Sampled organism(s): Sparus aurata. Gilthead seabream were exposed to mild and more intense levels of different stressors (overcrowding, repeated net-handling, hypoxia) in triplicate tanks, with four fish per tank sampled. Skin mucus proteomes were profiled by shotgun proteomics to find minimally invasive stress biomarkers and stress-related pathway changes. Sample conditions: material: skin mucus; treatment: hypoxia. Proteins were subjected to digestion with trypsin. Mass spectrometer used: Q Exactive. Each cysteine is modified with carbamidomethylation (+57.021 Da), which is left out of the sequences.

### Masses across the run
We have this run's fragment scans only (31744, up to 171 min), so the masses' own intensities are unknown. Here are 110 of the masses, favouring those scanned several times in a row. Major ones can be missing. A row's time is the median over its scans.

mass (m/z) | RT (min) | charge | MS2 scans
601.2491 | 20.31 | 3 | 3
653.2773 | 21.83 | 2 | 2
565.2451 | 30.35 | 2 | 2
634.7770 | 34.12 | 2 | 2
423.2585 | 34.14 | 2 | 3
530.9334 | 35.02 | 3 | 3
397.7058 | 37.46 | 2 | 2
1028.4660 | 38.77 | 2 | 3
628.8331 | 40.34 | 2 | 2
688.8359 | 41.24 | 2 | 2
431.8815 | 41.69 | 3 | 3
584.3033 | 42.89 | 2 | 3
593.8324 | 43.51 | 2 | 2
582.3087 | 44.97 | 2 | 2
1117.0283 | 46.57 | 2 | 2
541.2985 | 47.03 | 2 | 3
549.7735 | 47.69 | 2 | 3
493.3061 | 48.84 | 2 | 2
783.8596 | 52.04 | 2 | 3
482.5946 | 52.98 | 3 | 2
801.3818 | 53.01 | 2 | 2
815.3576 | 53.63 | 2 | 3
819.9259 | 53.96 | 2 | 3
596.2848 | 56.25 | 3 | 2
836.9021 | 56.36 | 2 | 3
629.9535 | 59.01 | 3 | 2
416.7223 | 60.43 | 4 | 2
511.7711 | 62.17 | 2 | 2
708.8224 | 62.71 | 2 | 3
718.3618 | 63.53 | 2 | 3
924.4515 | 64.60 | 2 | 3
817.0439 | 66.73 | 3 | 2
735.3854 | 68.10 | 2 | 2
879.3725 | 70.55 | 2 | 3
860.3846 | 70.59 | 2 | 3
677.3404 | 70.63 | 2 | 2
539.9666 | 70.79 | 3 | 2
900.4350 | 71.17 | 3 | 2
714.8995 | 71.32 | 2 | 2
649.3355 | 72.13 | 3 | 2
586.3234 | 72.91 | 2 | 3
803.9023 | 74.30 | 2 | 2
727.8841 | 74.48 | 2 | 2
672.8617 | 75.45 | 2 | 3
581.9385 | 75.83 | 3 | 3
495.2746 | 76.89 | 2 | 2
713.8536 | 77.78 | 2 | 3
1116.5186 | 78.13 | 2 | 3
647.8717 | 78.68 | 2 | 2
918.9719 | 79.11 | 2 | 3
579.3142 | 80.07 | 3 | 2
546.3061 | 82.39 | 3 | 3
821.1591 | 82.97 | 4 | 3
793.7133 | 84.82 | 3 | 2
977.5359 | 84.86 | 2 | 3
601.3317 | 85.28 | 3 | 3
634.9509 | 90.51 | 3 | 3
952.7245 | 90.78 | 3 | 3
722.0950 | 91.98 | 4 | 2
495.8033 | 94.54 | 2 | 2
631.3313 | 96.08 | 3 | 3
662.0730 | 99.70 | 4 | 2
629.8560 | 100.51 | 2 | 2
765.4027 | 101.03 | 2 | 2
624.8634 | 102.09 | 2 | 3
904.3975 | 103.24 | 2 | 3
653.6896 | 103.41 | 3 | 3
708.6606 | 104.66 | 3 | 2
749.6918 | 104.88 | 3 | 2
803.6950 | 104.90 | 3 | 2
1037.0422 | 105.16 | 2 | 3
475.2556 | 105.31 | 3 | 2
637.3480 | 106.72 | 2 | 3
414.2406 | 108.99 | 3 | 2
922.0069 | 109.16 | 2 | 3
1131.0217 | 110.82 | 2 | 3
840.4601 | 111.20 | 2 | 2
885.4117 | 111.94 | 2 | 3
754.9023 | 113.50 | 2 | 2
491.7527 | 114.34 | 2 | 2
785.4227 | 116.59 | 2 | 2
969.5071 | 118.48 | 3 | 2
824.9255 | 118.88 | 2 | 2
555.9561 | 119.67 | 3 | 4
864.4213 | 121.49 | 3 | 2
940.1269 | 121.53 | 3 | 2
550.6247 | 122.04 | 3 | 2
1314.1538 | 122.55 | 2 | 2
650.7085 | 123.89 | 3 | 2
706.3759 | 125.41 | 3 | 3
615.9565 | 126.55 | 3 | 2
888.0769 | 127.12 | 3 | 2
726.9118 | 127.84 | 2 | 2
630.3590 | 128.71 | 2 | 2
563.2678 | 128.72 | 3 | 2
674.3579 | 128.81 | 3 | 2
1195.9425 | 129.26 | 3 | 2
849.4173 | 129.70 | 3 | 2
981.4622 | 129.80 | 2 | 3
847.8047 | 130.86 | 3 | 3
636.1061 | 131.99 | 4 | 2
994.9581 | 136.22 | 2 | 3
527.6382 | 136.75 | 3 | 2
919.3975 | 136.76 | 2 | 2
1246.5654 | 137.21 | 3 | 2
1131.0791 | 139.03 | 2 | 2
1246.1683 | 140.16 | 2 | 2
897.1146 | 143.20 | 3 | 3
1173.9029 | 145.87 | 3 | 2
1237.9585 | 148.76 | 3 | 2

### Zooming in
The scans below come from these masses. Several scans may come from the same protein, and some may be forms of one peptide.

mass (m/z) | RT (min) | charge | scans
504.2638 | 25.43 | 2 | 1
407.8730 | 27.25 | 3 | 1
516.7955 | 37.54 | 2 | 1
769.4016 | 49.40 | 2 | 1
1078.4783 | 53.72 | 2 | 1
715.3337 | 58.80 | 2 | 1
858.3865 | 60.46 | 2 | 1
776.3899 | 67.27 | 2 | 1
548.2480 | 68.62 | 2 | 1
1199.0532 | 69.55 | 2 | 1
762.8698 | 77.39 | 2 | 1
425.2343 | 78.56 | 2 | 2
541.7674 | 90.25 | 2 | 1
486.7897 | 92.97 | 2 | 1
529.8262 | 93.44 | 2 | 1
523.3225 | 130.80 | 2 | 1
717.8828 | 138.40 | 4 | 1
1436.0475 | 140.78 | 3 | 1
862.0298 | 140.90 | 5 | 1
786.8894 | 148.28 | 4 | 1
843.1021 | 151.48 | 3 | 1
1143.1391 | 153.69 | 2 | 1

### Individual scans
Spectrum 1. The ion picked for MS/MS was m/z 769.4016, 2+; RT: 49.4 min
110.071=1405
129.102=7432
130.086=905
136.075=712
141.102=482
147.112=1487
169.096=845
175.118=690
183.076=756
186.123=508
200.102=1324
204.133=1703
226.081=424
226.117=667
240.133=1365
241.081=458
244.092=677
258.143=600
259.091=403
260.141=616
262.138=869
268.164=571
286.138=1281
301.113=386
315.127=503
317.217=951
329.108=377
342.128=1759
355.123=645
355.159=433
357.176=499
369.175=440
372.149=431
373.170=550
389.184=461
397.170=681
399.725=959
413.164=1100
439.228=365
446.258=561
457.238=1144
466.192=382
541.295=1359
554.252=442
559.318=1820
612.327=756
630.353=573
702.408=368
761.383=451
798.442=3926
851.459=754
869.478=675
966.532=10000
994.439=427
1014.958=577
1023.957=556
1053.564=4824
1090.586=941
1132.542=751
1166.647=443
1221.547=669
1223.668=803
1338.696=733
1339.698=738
Match: AQDGLSPAPAAPTVSR (confidence 99%)
Source protein: Protein kinase C (PRKCD, A0A671V8W0)
Annotated peaks: PA-CO internal (141.102), PA internal (169.096), y1 (175.118), b2-NH3 (183.076), b2 (200.102), APA internal (240.133), QD internal (244.092), GLS internal (258.143), DGL internal (286.138), QDG internal (301.113), b3 (315.127), b4-NH3 (355.123), b4 (372.149), DGLS internal (373.170), y8 2+ (399.725), b6-H2O (554.252), y5 (559.318), y6 (630.353), y8 (798.442), y9 (869.478), y10 (966.532), y11 (1053.564), y12 (1166.647), y13 (1223.668), y14 (1338.696), y14 isotope (1339.698)

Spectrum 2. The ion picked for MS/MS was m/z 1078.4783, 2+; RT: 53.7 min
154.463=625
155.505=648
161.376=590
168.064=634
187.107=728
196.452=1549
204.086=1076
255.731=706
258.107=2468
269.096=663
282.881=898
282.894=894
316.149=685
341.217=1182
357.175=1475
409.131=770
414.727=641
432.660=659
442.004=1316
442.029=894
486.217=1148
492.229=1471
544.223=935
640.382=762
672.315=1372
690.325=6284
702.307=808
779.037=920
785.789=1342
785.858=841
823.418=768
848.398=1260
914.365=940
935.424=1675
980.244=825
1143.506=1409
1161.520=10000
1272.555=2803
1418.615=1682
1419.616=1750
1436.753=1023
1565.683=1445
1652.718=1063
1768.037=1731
Match: STSVESFEQPESGTPTSEEK (confidence 90%)
Source protein: BCL9 transcription coactivator (BCL9, A0A671W945)
Annotated peaks: SV internal (187.107), b3-H2O (258.107), SVE internal (316.149), b4-H2O (357.175), b5-H2O (486.217), y4 (492.229), PTSEE internal (544.223), y6-H2O (672.315), y6 (690.325), y8 (848.398), y9 (935.424), y11-H2O (1143.506), y11 (1161.520), y12-NH3 (1272.555), y13 (1418.615), y13 isotope (1419.616), y14 (1565.683), y15 (1652.718)

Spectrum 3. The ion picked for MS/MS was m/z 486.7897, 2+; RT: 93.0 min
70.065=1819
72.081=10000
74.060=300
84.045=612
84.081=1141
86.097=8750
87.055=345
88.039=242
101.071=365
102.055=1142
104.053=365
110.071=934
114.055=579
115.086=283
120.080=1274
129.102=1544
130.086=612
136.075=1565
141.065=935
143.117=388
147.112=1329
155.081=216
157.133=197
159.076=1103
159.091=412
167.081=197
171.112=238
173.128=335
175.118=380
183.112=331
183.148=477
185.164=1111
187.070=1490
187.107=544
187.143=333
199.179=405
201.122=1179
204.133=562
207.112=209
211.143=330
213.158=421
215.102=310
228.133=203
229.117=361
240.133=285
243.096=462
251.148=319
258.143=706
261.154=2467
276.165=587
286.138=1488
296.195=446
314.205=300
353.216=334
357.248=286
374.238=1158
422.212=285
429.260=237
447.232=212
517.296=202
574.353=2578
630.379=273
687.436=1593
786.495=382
Match: ADVISLIGGK (confidence 99%)
Source protein: Clustered mitochondria protein homolog (si:ch211-166a6.5, A0A671VX12)
Annotated peaks: V immonium (72.081), K-NH3 immonium (84.081), L/I immonium (86.097), D immonium (88.039), y1-H2O (129.102), y1-NH3 (130.086), IG-CO internal (143.117), y1 (147.112), a2 (159.076), IG internal (171.112), IS-CO internal (173.128), IS-H2O internal (183.112), VI-CO internal (185.164), b2 (187.070), y2-NH3 (187.107), IS internal (201.122), y2 (204.133), VI internal (213.158), DV internal (215.102), IGG internal (228.133), a3 (258.143), y3 (261.154), b3 (286.138), ISL-H2O internal (296.195), ISL internal (314.205), y4 (374.238), y6 (574.353), y7 (687.436)

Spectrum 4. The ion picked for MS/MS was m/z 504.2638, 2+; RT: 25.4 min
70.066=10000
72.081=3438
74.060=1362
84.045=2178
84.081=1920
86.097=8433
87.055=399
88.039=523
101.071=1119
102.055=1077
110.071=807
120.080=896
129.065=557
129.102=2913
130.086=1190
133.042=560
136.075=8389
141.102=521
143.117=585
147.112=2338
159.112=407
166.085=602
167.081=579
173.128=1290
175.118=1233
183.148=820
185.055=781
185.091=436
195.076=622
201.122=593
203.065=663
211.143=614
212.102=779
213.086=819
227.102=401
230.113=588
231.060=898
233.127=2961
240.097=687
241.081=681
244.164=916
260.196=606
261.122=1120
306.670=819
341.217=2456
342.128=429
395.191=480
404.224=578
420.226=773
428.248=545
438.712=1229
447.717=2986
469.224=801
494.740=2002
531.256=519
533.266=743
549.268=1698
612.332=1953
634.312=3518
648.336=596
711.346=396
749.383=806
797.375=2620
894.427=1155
Match: IPYTETQR (confidence 99%)
Source protein: Uncharacterized LOC115588455 (LOC115588455, A0A671TVD5)
Annotated peaks: P immonium (70.066), T immonium (74.060), E-H2O immonium (84.045), L/I immonium (86.097), Q immonium (101.071), E immonium (102.055), Y immonium (136.075), y1 (175.118), a2 (183.148), b2 (211.143), TQ-H2O internal (212.102), TQ internal (230.113), PY-CO internal (233.127), PY internal (261.122), y3 (404.224), y7-H2O 2+ (438.712), y7 2+ (447.717), y4 (533.266), y5 (634.312), y6 (797.375), y7 (894.427)

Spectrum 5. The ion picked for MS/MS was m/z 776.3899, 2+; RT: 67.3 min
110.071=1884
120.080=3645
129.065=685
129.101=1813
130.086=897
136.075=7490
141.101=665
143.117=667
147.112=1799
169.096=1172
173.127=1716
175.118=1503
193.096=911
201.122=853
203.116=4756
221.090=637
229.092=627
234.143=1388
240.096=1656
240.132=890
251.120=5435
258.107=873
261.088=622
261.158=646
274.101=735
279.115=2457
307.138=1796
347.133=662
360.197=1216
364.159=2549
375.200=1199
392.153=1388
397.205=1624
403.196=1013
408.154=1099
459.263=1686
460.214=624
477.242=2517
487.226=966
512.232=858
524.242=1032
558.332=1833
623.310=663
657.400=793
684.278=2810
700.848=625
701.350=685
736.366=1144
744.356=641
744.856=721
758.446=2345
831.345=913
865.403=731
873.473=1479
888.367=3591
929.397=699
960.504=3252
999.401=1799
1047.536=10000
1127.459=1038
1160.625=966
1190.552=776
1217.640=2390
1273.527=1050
Match: GGGYGISSDTVVVNAR (confidence 50%) or GGGYGLSSDTVVVNAR (confidence 50%)
These differ only by I and L, which have the same mass.
Source protein: Uncharacterized protein (A0A671Y5V6)
Annotated peaks (top candidate): Y immonium (136.075), y1 (175.118), y3 (360.197), a5 (364.159), b5 (392.153), y4 (459.263), b6-H2O (487.226), y5 (558.332), y6 (657.400), y7 (758.446), y8 (873.473), y9 (960.504), y10 (1047.536), y11 (1160.625), y12 (1217.640)
Probable co-eluting peptide: FMEQQGFGDDYSK, charge 2, m/z 776.32; its peaks: y1 (147.112), y2 (234.143), b2 (279.115), y3 (397.205), b3 (408.154), y4 (512.232), y6 (684.278), y7 (831.345), y8 (888.367), y11 (1273.527)

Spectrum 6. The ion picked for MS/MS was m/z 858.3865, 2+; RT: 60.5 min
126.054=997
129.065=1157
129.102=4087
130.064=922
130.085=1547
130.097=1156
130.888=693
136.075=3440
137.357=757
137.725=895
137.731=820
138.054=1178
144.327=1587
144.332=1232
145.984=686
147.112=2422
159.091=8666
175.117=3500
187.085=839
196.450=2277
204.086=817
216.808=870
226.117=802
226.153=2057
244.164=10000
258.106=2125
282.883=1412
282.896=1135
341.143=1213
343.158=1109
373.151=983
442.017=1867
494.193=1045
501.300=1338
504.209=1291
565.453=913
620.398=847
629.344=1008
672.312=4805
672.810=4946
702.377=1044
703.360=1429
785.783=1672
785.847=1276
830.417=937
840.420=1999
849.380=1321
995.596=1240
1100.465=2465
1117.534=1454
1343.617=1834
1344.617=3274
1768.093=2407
Match: EGWPENYHSDSGLPK (confidence 99%)
Source protein: Clustered mitochondria protein homolog (si:ch211-166a6.5, A0A671VX12)
Annotated peaks: y1-H2O (129.102), y1-NH3 (130.085), Y immonium (136.075), y1 (147.112), W immonium (159.091), y2-H2O (226.153), y2 (244.164), PEN internal (341.143), b3 (373.151), y5 (501.300), PENY internal (504.209), y12 2+ (672.312), y12 2+ isotope (672.810), y7 (703.360), y8 (840.420), parent-H2O 2+ (849.380), y10 (1117.534), y12 (1343.617)

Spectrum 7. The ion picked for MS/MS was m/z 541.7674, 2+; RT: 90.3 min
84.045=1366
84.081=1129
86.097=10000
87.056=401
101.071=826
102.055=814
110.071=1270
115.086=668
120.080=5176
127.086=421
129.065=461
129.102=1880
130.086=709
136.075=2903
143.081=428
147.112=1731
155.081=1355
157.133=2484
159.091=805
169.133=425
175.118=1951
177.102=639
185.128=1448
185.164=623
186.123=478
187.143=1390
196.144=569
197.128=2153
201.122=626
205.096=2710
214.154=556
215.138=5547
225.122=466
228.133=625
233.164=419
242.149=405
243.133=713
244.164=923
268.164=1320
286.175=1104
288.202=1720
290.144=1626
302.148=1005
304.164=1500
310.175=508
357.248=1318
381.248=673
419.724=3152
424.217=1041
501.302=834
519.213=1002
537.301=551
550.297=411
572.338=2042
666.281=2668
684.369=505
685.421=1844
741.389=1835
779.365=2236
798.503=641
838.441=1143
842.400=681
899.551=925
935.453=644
Match: FGVLFNDDR (confidence 99%)
Source protein: Costars family protein ABRACL (ABRACL, A0A671VU70)
Annotated peaks: L/I immonium (86.097), N immonium (87.056), F immonium (120.080), y1 (175.118), a2 (177.102), b2 (205.096), y2 (290.144), b3 (304.164), y4 (519.213), y5 (666.281), y6 (779.365), y8 (935.453)

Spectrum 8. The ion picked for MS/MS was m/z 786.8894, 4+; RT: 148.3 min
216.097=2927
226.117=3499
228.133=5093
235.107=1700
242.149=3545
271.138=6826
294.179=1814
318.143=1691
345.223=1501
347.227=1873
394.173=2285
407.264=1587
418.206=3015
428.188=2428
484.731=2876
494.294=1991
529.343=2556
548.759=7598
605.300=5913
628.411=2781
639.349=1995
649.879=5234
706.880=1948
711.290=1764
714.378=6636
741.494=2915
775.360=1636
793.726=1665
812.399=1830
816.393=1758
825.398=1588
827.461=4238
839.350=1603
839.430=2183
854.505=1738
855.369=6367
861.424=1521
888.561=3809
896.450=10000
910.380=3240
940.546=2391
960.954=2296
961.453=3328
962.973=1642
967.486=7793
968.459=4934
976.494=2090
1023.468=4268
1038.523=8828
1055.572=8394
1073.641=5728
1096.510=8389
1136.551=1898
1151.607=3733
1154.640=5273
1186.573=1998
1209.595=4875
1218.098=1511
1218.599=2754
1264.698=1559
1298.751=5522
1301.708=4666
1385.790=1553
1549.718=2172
Match: LNTSFFGPENLHTALTQHLLAQWMCSK (confidence 90%)
Source protein: Clustered mitochondria protein homolog (si:ch211-166a6.5, A0A671VX12)
Annotated peaks: b2 (228.133), y3 (394.173), y5 (711.290), y21 3+ (812.399), y6 (839.350), y22 3+ (861.424), y7 (910.380), y16 2+ (962.973), y8 (1023.468), y9 (1136.551), y21 2+ (1218.098), y21 2+ isotope (1218.599)

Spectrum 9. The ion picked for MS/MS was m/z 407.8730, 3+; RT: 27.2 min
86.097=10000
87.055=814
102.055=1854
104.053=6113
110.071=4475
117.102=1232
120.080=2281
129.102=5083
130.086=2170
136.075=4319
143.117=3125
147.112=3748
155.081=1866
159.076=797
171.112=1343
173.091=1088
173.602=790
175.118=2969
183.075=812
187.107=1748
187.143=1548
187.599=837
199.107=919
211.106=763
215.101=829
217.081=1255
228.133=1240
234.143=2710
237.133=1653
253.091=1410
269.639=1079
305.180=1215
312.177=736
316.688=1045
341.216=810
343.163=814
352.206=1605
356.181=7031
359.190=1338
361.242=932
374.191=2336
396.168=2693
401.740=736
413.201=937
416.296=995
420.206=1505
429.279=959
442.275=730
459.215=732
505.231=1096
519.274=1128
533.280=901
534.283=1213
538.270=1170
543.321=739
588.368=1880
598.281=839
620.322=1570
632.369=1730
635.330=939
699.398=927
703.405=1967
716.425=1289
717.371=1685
Match: HVHMPTVDASK (confidence 99%)
Source protein: Clustered mitochondria protein homolog (si:ch211-166a6.5, A0A671VX12)
Annotated peaks: M immonium (104.053), H immonium (110.071), y1-H2O (129.102), y1-NH3 (130.086), y1 (147.112), b3 2+ (187.599), y2 (234.143), b2 (237.133), y3 (305.180), b6-H2O 2+ (343.163), b3-H2O (356.181), y7 2+ (359.190), b3 (374.191), PTVD internal (413.201), y4 (420.206), b8 2+ (459.215), b4 (505.231), y5 (519.274), y6 (620.322), y7 (717.371)

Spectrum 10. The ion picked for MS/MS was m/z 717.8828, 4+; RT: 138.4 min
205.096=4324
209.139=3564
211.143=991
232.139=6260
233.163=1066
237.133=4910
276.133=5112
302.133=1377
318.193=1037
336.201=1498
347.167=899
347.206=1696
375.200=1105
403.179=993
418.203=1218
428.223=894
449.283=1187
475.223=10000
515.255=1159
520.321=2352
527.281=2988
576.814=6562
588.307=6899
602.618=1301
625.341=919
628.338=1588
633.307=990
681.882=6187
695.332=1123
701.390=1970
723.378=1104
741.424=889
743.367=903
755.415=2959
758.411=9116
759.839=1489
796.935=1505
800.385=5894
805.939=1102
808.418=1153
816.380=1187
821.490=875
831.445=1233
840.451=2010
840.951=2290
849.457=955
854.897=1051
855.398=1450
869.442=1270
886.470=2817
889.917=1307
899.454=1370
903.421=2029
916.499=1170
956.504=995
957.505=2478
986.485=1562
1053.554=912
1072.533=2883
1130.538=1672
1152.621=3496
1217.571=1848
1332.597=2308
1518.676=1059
Match: HVVLAPNGHQVPLFTSVDAQGLLGADGR (confidence 99%)
Source protein: Clustered mitochondria protein homolog (si:ch211-166a6.5, A0A671VX12)
Annotated peaks: a2 (209.139), PL internal (211.143), y2 (232.139), b2 (237.133), SVD internal (302.133), b3-H2O (318.193), b3 (336.201), y3 (347.167), TSVD internal (403.179), y4 (418.203), b4 (449.283), y5 (475.223), b5 (520.321), b10 2+ (527.281), b11 2+ (576.814), y6 (588.307), b12 2+ (625.341), PNGHQV internal (633.307), b13 2+ (681.882), y7 (701.390), b21 3+ (723.378), b14 2+ (755.415), y8 (758.411), b15-H2O 2+ (796.935), b15 2+ (805.939), b16-H2O 2+ (840.451), b16-H2O 2+ isotope (840.951), b16 2+ (849.457), y9-NH3 (869.442), y9 (886.470), b18 2+ (956.504), y10 (957.505), b10 (1053.554), y11 (1072.533), b11 (1152.621)
Probable co-eluting peptide: FGAVFLWDSGSSVGDLSGHSK, charge 3, m/z 718.35; its peaks: b2 (205.096), b3 (276.133), b4 (375.200), y4 (428.223), y5 (515.255), y6 (628.338), y7 (743.367), y8 (800.385), y9 (899.454), y10 (986.485), y12 (1130.538), y13 (1217.571), y14 (1332.597), y15 (1518.676)

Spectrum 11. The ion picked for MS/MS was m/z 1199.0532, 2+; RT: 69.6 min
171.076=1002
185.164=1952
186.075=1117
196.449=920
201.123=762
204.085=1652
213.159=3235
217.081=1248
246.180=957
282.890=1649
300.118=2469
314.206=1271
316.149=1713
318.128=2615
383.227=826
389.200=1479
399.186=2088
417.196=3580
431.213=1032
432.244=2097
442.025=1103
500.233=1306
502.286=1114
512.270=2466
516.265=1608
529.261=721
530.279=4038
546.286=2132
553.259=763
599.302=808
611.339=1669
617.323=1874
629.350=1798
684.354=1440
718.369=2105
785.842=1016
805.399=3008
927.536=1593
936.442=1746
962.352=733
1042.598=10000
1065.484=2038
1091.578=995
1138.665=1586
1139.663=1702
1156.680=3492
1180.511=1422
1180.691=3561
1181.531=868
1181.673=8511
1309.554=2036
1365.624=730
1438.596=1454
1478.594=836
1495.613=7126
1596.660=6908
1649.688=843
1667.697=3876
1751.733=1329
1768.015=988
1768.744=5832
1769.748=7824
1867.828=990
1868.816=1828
Match: IVTSEVTATGEEDEMSTANGEVK (confidence 99%)
Source protein: Clustered mitochondria protein homolog (si:ch211-166a6.5, A0A671VX12)
Annotated peaks: a2 (185.164), VT internal (201.123), b2 (213.159), SE internal (217.081), y2 (246.180), TSE-H2O internal (300.118), b3 (314.206), SEV internal (316.149), TSE internal (318.128), b4-H2O (383.227), VTSE internal (417.196), y4 (432.244), a5 (502.286), b5-H2O (512.270), y5-NH3 (529.261), b5 (530.279), y5 (546.286), b6-H2O (611.339), y6 (617.323), b6 (629.350), y7 (718.369), y8 (805.399), y9 (936.442), y10 (1065.484), y11 (1180.511), y12 (1309.554), y13 (1438.596), y14-NH3 (1478.594), y14 (1495.613), y15 (1596.660), y16-H2O (1649.688), y16 (1667.697), y17-NH3 (1751.733), y17 (1768.744), y17 isotope (1769.748), y18 (1867.828), y18 isotope (1868.816)

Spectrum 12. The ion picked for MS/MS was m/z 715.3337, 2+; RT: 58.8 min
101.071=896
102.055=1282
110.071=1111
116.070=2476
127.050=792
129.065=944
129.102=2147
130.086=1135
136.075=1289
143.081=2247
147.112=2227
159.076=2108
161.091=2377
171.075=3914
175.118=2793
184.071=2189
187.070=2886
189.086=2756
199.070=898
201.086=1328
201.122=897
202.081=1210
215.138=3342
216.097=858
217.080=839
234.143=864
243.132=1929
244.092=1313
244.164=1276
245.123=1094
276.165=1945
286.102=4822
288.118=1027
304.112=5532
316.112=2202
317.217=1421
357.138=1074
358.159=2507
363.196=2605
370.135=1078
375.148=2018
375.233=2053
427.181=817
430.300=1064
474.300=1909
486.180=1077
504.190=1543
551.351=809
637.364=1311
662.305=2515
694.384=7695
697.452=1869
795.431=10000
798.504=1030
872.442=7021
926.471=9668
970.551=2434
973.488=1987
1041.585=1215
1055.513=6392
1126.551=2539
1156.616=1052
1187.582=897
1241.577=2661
Match: STDAEMTGYVVTR (confidence 99%)
Source protein: mitogen-activated protein kinase (mapk13, A0A671W2E9)
Annotated peaks: E immonium (102.055), Y immonium (136.075), TG internal (159.076), a2 (161.091), b2-H2O (171.075), y1 (175.118), DA internal (187.070), b2 (189.086), TD-H2O internal (199.070), AE internal (201.086), VT internal (201.122), TD internal (217.080), y2 (276.165), b3-H2O (286.102), TDA internal (288.118), b3 (304.112), DAE internal (316.112), b4-H2O (357.138), b4 (375.148), y3 (375.233), y4 (474.300), b5-H2O (486.180), b5 (504.190), y5 (637.364), y6 (694.384), y7 (795.431), y8 (926.471), y9 (1055.513), y10 (1126.551), y11 (1241.577)
Probable co-eluting peptide: GSGADAGDTPAVLAVK, charge 2, m/z 714.87; its peaks: y1 (147.112), b3 (202.081), y3 (317.217), y4 (430.300), y7 (697.452), y8 (798.504), y10 (970.551), y11 (1041.585), y12 (1156.616)

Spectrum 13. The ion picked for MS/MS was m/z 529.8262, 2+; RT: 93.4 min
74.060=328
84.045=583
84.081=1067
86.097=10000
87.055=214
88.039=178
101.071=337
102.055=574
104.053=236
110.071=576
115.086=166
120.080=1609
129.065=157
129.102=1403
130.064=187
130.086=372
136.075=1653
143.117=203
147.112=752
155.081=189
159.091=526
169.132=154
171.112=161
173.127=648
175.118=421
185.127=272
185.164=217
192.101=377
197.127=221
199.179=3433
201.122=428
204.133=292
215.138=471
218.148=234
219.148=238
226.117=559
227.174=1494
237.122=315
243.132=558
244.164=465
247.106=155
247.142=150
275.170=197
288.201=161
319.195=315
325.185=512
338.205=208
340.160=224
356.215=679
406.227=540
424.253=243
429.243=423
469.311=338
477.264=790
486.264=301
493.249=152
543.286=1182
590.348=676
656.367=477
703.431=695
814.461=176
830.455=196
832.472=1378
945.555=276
Match: LLELLASTAK (confidence 99%)
Source protein: Clustered mitochondria protein homolog (si:ch211-166a6.5, A0A671VX12)
Annotated peaks: T immonium (74.060), E-H2O immonium (84.045), K-NH3 immonium (84.081), L/I immonium (86.097), E immonium (102.055), y1-H2O (129.102), y1-NH3 (130.086), y1 (147.112), LA internal (185.127), a2 (199.179), y2-NH3 (201.122), LE-CO internal (215.138), y2 (218.148), b2 (227.174), LE internal (243.132), y3 (319.195), b3-H2O (338.205), b3 (356.215), y4 (406.227), y5 (477.264), y6 (590.348), y7 (703.431), y8-H2O (814.461), y8 (832.472), y9 (945.555)

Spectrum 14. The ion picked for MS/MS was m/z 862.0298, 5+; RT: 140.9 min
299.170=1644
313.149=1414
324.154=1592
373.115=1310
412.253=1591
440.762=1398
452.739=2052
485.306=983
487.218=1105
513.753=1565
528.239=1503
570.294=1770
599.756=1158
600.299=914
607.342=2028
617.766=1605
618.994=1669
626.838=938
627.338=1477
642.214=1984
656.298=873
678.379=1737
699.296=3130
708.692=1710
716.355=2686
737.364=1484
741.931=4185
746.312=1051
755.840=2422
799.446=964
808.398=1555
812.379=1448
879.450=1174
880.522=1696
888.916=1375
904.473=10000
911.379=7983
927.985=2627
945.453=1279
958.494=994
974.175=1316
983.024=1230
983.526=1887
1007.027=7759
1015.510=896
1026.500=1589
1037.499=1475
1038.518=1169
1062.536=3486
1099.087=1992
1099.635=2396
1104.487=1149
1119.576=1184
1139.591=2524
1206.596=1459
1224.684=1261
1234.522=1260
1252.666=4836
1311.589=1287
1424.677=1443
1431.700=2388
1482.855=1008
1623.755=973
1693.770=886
Match: TETAHQDGAPPEYLLPGSSERPLMALLPQSSQPEAPSYLK (confidence 90%)
Source protein: Clustered mitochondria protein homolog (si:ch211-166a6.5, A0A671VX12)
Annotated peaks: PQS internal (313.149), PPE internal (324.154), y8 2+ (452.739), PPEY internal (487.218), PQSSQ internal (528.239), PPEYL internal (600.299), y5 (607.342), b12 2+ (617.766), y6 (678.379), b13 2+ (699.296), y13 2+ (716.355), b14 2+ (755.840), b15 2+ (812.379), y8 (904.473), b9 (911.379), y9-NH3 (1015.510), y11 (1206.596), b12 (1234.522), y13 (1431.700), b15 (1623.755)

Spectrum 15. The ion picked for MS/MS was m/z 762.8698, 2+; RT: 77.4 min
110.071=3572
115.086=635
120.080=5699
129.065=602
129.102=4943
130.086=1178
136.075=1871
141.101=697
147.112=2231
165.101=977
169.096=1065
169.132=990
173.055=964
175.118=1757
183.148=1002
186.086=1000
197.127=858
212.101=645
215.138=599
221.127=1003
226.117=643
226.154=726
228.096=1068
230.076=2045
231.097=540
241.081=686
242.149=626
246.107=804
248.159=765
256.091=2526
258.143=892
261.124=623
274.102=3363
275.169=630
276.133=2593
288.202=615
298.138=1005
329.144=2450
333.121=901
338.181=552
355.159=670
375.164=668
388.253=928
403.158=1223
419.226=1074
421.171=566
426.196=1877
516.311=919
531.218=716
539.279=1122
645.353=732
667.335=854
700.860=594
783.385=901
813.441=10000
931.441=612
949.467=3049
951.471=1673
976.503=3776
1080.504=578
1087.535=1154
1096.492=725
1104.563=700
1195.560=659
Match: DGTFQYPAEQLQK (confidence 99%)
Source protein: Alpha-mannosidase 2C1 (man2c1, A0A671UPM0)
Annotated peaks: F immonium (120.080), y1-H2O (129.102), y1-NH3 (130.086), Y immonium (136.075), PA-CO internal (141.101), y1 (147.112), PA internal (169.096), b2 (173.055), QL internal (242.149), a3 (246.107), b3-H2O (256.091), y2-NH3 (258.143), YP internal (261.124), b3 (274.102), y2 (275.169), FQ internal (276.133), PAE internal (298.138), AEQ internal (329.144), y3 (388.253), b4-H2O (403.158), b4 (421.171), PAEQ internal (426.196), y4 (516.311), b5-H2O (531.218), PAEQL internal (539.279), y5 (645.353), PAEQLQ internal (667.335), y7 (813.441), y8 (976.503), y9-NH3 (1087.535), y9 (1104.563)

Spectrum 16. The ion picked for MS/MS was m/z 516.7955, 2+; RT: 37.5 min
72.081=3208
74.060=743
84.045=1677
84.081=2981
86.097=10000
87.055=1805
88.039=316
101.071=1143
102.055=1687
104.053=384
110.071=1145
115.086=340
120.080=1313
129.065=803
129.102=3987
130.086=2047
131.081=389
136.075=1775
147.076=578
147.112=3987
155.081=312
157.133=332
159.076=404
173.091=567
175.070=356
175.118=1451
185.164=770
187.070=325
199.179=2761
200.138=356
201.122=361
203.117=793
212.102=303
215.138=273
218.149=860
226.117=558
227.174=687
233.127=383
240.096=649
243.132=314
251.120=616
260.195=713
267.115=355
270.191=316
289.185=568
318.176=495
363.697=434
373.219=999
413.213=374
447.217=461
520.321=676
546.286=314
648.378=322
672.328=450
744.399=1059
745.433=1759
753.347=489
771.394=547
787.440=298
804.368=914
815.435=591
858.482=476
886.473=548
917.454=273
Match: RIPFTEAAK (confidence 99%)
Source protein: Alpha-mannosidase 2C1 (man2c1, A0A671UPM0)
Annotated peaks: T immonium (74.060), E-H2O immonium (84.045), K-NH3 immonium (84.081), L/I immonium (86.097), E immonium (102.055), F immonium (120.080), y1-H2O (129.102), y1-NH3 (130.086), y1 (147.112), y2-H2O (200.138), y2-NH3 (201.122), y2 (218.149), b2 (270.191), y3 (289.185), b6-H2O 2+ (363.697), b6 (744.399), a7 (787.440), b7 (815.435), a8 (858.482), b8 (886.473)
Probable co-eluting peptide: LLEEVEGNK, charge 2, m/z 515.77; its peaks: b2 (227.174), y3 (318.176), y4 (447.217), y5 (546.286), y7 (804.368), y8 (917.454)

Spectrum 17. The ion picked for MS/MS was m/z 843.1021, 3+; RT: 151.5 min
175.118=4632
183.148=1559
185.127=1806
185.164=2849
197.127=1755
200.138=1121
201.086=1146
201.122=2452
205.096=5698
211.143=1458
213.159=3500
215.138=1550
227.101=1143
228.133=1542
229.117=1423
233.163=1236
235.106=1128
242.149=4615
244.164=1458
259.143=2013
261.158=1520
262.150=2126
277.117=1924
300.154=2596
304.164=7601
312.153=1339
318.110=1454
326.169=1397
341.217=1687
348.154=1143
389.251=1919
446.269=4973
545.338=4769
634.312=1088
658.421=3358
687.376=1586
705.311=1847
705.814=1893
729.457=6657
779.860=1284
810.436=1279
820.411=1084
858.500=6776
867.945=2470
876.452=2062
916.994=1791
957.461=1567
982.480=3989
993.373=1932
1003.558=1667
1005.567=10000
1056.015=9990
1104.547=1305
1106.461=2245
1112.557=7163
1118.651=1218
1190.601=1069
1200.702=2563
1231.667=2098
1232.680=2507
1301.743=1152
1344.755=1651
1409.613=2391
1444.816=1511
Compared with scan 7, the neutral mass is about 1444.76 Da heavier. Recurring here: that scan's b2, b3 and y1.
Match: FGVLFNDDRCANIFEALVGTLR (confidence 90%)
Source protein: Costars family protein ABRACL (ABRACL, A0A671VU70)
Annotated peaks: y1 (175.118), AL internal (185.127), VL-CO internal (185.164), TL-H2O internal (197.127), NI-CO internal (200.138), EA internal (201.086), b2 (205.096), VL internal (213.159), TL internal (215.138), NI internal (228.133), LF-CO internal (233.163), LF internal (261.158), FE internal (277.117), b3 (304.164), ALVG internal (341.217), FEA internal (348.154), y3 (389.251), y4 (446.269), y5 (545.338), y6 (658.421), b12 2+ (705.311), b12 2+ isotope (705.814), y7 (729.457), y14 2+ (810.436), y8 (858.500), y15 2+ (867.945), y17 2+ (982.480), y9 (1005.567), y18 2+ (1056.015), y19 2+ (1112.557), y10 (1118.651), y21 2+ (1190.601), b12 (1409.613)

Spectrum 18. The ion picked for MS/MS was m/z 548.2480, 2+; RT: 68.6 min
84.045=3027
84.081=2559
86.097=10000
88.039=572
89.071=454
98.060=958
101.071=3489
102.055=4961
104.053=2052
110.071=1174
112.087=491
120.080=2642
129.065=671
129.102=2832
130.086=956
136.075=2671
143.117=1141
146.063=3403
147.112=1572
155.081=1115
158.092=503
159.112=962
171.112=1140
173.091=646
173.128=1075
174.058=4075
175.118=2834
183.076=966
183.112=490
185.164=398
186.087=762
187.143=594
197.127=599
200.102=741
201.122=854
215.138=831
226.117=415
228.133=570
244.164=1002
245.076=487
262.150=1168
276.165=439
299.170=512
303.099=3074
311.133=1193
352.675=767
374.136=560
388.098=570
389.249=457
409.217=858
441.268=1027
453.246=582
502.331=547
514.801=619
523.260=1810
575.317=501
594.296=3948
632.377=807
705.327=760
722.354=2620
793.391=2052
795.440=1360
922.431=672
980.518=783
Match: (ac)-MEAQANFSR (confidence 99%)
Source protein: mitogen-activated protein kinase (mapk13, A0A671W2E9)
Annotated peaks: E-H2O immonium (84.045), Q immonium (101.071), E immonium (102.055), M immonium (104.053), R-NH3 immonium (112.087), F immonium (120.080), a1 (146.063), y1-NH3 (158.092), b1 (174.058), y1 (175.118), y2 (262.150), b2 (303.099), y6-H2O 2+ (352.675), b3 (374.136), y3 (409.217), y4 (523.260), y5 (594.296), y6-NH3 (705.327), y6 (722.354), y7 (793.391), y8 (922.431)

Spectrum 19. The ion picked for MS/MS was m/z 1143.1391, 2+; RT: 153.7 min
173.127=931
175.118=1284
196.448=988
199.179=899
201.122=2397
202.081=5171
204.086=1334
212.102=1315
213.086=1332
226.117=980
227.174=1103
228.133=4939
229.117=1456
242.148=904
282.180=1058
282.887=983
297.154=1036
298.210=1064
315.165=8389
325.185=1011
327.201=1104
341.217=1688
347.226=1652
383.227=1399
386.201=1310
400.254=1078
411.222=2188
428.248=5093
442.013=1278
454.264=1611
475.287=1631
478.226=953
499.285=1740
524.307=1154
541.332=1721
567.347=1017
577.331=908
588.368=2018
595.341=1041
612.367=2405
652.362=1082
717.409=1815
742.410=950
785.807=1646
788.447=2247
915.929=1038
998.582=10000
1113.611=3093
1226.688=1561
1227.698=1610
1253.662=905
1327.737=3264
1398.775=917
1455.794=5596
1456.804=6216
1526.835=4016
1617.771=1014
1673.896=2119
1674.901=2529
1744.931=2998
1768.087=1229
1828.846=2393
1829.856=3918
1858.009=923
Match: SNLLLAFAGATLDPLAELQSIK (confidence 98%)
Source protein: Clustered mitochondria protein homolog (si:ch211-166a6.5, A0A671VX12)
Annotated peaks: SI-CO internal (173.127), LL-CO internal (199.179), SI internal (201.122), b2 (202.081), DP internal (213.086), LL internal (227.174), NL internal (228.133), LD internal (229.117), LQ internal (242.148), PLA internal (282.180), b3-H2O (297.154), LLA internal (298.210), b3 (315.165), NLL internal (341.217), y3 (347.226), a4 (400.254), b4-NH3 (411.222), b4 (428.248), y4 (475.287), b5-NH3 (524.307), b5 (541.332), y5 (588.368), b6-NH3 (595.341), b6 (612.367), PLAELQ internal (652.362), y6 (717.409), b7-NH3 (742.410), y7 (788.447), y9 (998.582), y10 (1113.611), y11 (1226.688), y11 isotope (1227.698), y12 (1327.737), y13 (1398.775), y14 (1455.794), y14 isotope (1456.804), y15 (1526.835), y16 (1673.896), y16 isotope (1674.901), y17 (1744.931), y18 (1858.009)

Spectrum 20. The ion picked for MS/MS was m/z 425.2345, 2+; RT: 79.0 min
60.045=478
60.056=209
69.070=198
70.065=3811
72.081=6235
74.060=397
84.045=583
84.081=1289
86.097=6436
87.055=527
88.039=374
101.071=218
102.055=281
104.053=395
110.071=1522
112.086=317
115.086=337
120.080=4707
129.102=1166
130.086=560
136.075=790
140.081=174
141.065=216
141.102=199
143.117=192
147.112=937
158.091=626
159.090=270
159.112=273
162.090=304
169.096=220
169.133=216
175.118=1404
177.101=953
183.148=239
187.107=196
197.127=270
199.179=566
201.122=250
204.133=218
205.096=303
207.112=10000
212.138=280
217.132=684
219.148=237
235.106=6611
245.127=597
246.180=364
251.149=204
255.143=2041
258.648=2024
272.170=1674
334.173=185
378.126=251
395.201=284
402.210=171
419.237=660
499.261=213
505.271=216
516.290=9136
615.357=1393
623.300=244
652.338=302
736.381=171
Match: SFVPFPR (confidence 99%)
Source protein: mitogen-activated protein kinase (mapk13, A0A671W2E9)
Annotated peaks: a1 (60.045), P immonium (70.065), V immonium (72.081), R-NH3 immonium (112.086), F immonium (120.080), y1-NH3 (158.091), VP-CO internal (169.133), y1 (175.118), VP internal (197.127), a2 (207.112), PF-CO internal (217.132), b2 (235.106), PF internal (245.127), y2-NH3 (255.143), y4 2+ (258.648), y2 (272.170), b3 (334.173), y3-NH3 (402.210), y3 (419.237), y4-NH3 (499.261), y4 (516.290), y5 (615.357)

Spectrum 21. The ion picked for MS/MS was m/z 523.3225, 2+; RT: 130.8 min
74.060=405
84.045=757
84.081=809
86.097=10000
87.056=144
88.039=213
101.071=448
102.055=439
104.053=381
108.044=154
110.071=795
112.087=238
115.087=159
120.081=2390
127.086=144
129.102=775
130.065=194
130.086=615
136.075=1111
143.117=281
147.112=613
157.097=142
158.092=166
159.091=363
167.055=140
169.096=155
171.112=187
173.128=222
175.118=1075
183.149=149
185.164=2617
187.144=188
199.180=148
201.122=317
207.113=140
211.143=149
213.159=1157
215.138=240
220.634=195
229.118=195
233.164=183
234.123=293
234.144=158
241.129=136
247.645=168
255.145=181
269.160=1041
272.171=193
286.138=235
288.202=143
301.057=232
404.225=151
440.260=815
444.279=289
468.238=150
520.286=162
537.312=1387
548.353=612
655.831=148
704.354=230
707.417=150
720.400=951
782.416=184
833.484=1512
Match: LVIGDIFIR (confidence 99%)
Source protein: Clustered mitochondria protein homolog (si:ch211-166a6.5, A0A671VX12)
Annotated peaks: L/I immonium (86.097), D immonium (88.039), R-NH3 immonium (112.087), F immonium (120.081), IG-CO internal (143.117), y1-NH3 (158.092), IG internal (171.112), y1 (175.118), a2 (185.164), DI-CO internal (201.122), b2 (213.159), DI internal (229.118), IGD internal (286.138), y2 (288.202), y4 (548.353), y6 (720.400), y7 (833.484)

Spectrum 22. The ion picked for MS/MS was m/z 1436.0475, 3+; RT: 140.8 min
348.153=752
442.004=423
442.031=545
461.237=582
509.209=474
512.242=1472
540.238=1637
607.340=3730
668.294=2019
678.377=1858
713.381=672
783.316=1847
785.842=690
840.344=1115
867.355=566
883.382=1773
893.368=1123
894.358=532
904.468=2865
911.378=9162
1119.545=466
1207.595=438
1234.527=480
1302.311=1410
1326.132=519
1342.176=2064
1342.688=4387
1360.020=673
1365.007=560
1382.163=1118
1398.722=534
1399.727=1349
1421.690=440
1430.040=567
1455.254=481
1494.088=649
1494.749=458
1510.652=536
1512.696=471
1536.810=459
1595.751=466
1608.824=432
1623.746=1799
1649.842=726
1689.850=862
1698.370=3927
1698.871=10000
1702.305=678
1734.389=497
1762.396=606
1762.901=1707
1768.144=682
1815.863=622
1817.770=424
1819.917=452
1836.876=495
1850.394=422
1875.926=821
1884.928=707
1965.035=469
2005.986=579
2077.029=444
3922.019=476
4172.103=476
The same neutral mass as scan 14, at another charge and at about the same time. Recurring here: scan 14's b9, b12, b15, y5, y6 and y8.
Match: TETAHQDGAPPEYLLPGSSERPLMALLPQSSQPEAPSYLK (confidence 90%)
Source protein: Clustered mitochondria protein homolog (si:ch211-166a6.5, A0A671VX12)
Annotated peaks: PSY internal (348.153), PSYL internal (461.237), a5 (512.242), b5 (540.238), y5 (607.340), b6 (668.294), y6 (678.377), PPEYLL internal (713.381), b7 (783.316), b8 (840.344), a9 (883.382), b9-H2O (893.368), b9-NH3 (894.358), y8 (904.468), b9 (911.378), y10 (1119.545), b12 (1234.527), y25 2+ (1342.176), y25 2+ isotope (1342.688), y26 2+ (1398.722), parent-H2O 3+ (1430.040), y27 2+ (1455.254), b14 (1510.652), y28 2+ (1536.810), a15 (1595.751), b15 (1623.746), y30 2+ (1649.842), y31-NH3 2+ (1689.850), y31 2+ (1698.370), y31 2+ isotope (1698.871), y33 2+ (1762.396), y33 2+ isotope (1762.901), y34 2+ (1819.917), b35 2+ (1850.394)

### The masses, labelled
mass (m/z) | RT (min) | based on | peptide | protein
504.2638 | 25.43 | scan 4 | IPYTETQR | Uncharacterized LOC115588455 (A0A671TVD5)
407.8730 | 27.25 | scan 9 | HVHMPTVDASK | si:ch211-166a6.5
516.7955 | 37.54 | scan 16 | RIPFTEAAK | man2c1
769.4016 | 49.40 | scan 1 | AQDGLSPAPAAPTVSR | PRKCD
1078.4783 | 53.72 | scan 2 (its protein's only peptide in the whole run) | STSVESFEQPESGTPTSEEK | BCL9 (rests on one peptide)
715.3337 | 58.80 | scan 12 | STDAEMTGYVVTR | mapk13
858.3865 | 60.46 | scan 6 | EGWPENYHSDSGLPK | si:ch211-166a6.5
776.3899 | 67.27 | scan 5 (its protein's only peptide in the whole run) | GGGYGISSDTVVVNAR (I or L uncertain) | Uncharacterized protein (A0A671Y5V6) (rests on one peptide)
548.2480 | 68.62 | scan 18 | (ac)-MEAQANFSR | mapk13
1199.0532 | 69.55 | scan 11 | IVTSEVTATGEEDEMSTANGEVK | si:ch211-166a6.5
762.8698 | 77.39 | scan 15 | DGTFQYPAEQLQK | man2c1
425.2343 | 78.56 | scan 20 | SFVPFPR | mapk13
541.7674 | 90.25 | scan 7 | FGVLFNDDR | ABRACL
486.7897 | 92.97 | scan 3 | ADVISLIGGK | si:ch211-166a6.5
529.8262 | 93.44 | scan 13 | LLELLASTAK | si:ch211-166a6.5
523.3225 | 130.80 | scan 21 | LVIGDIFIR | si:ch211-166a6.5
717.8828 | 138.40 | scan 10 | HVVLAPNGHQVPLFTSVDAQGLLGADGR | si:ch211-166a6.5
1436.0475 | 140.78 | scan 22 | TETAHQDGAPPEYLLPGSSERPLMALLPQSSQPEAPSYLK | si:ch211-166a6.5
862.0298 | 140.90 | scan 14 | TETAHQDGAPPEYLLPGSSERPLMALLPQSSQPEAPSYLK | si:ch211-166a6.5
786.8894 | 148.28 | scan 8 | LNTSFFGPENLHTALTQHLLAQWMCSK | si:ch211-166a6.5
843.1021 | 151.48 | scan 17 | FGVLFNDDRCANIFEALVGTLR | ABRACL
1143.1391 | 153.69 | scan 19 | SNLLLAFAGATLDPLAELQSIK | si:ch211-166a6.5

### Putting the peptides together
- Scans 3, 6, 8, 9, 10, 11, 13, 14, 19, 21 and 22: 10 peptides of Clustered mitochondria protein homolog (si:ch211-166a6.5, A0A671VX12). These scans cover residues 16-25, 77-98, 175-214, 511-520, 527-554, 603-617, 784-792, 939-949, 1098-1124 and 1319-1341 of its 1405 residues.
- Scans 7 and 17: 2 peptides of Costars family protein ABRACL (ABRACL, A0A671VU70). These scans cover residues 30-51 of its 81 residues.
- Scans 12, 18 and 20: 3 peptides of mitogen-activated protein kinase (mapk13, A0A671W2E9). These scans cover residues 1-9, 171-183 and 344-350 of its 363 residues.
- Scans 15 and 16: 2 peptides of Alpha-mannosidase 2C1 (man2c1, A0A671UPM0). These scans cover residues 54-62 and 555-567 of its 1023 residues.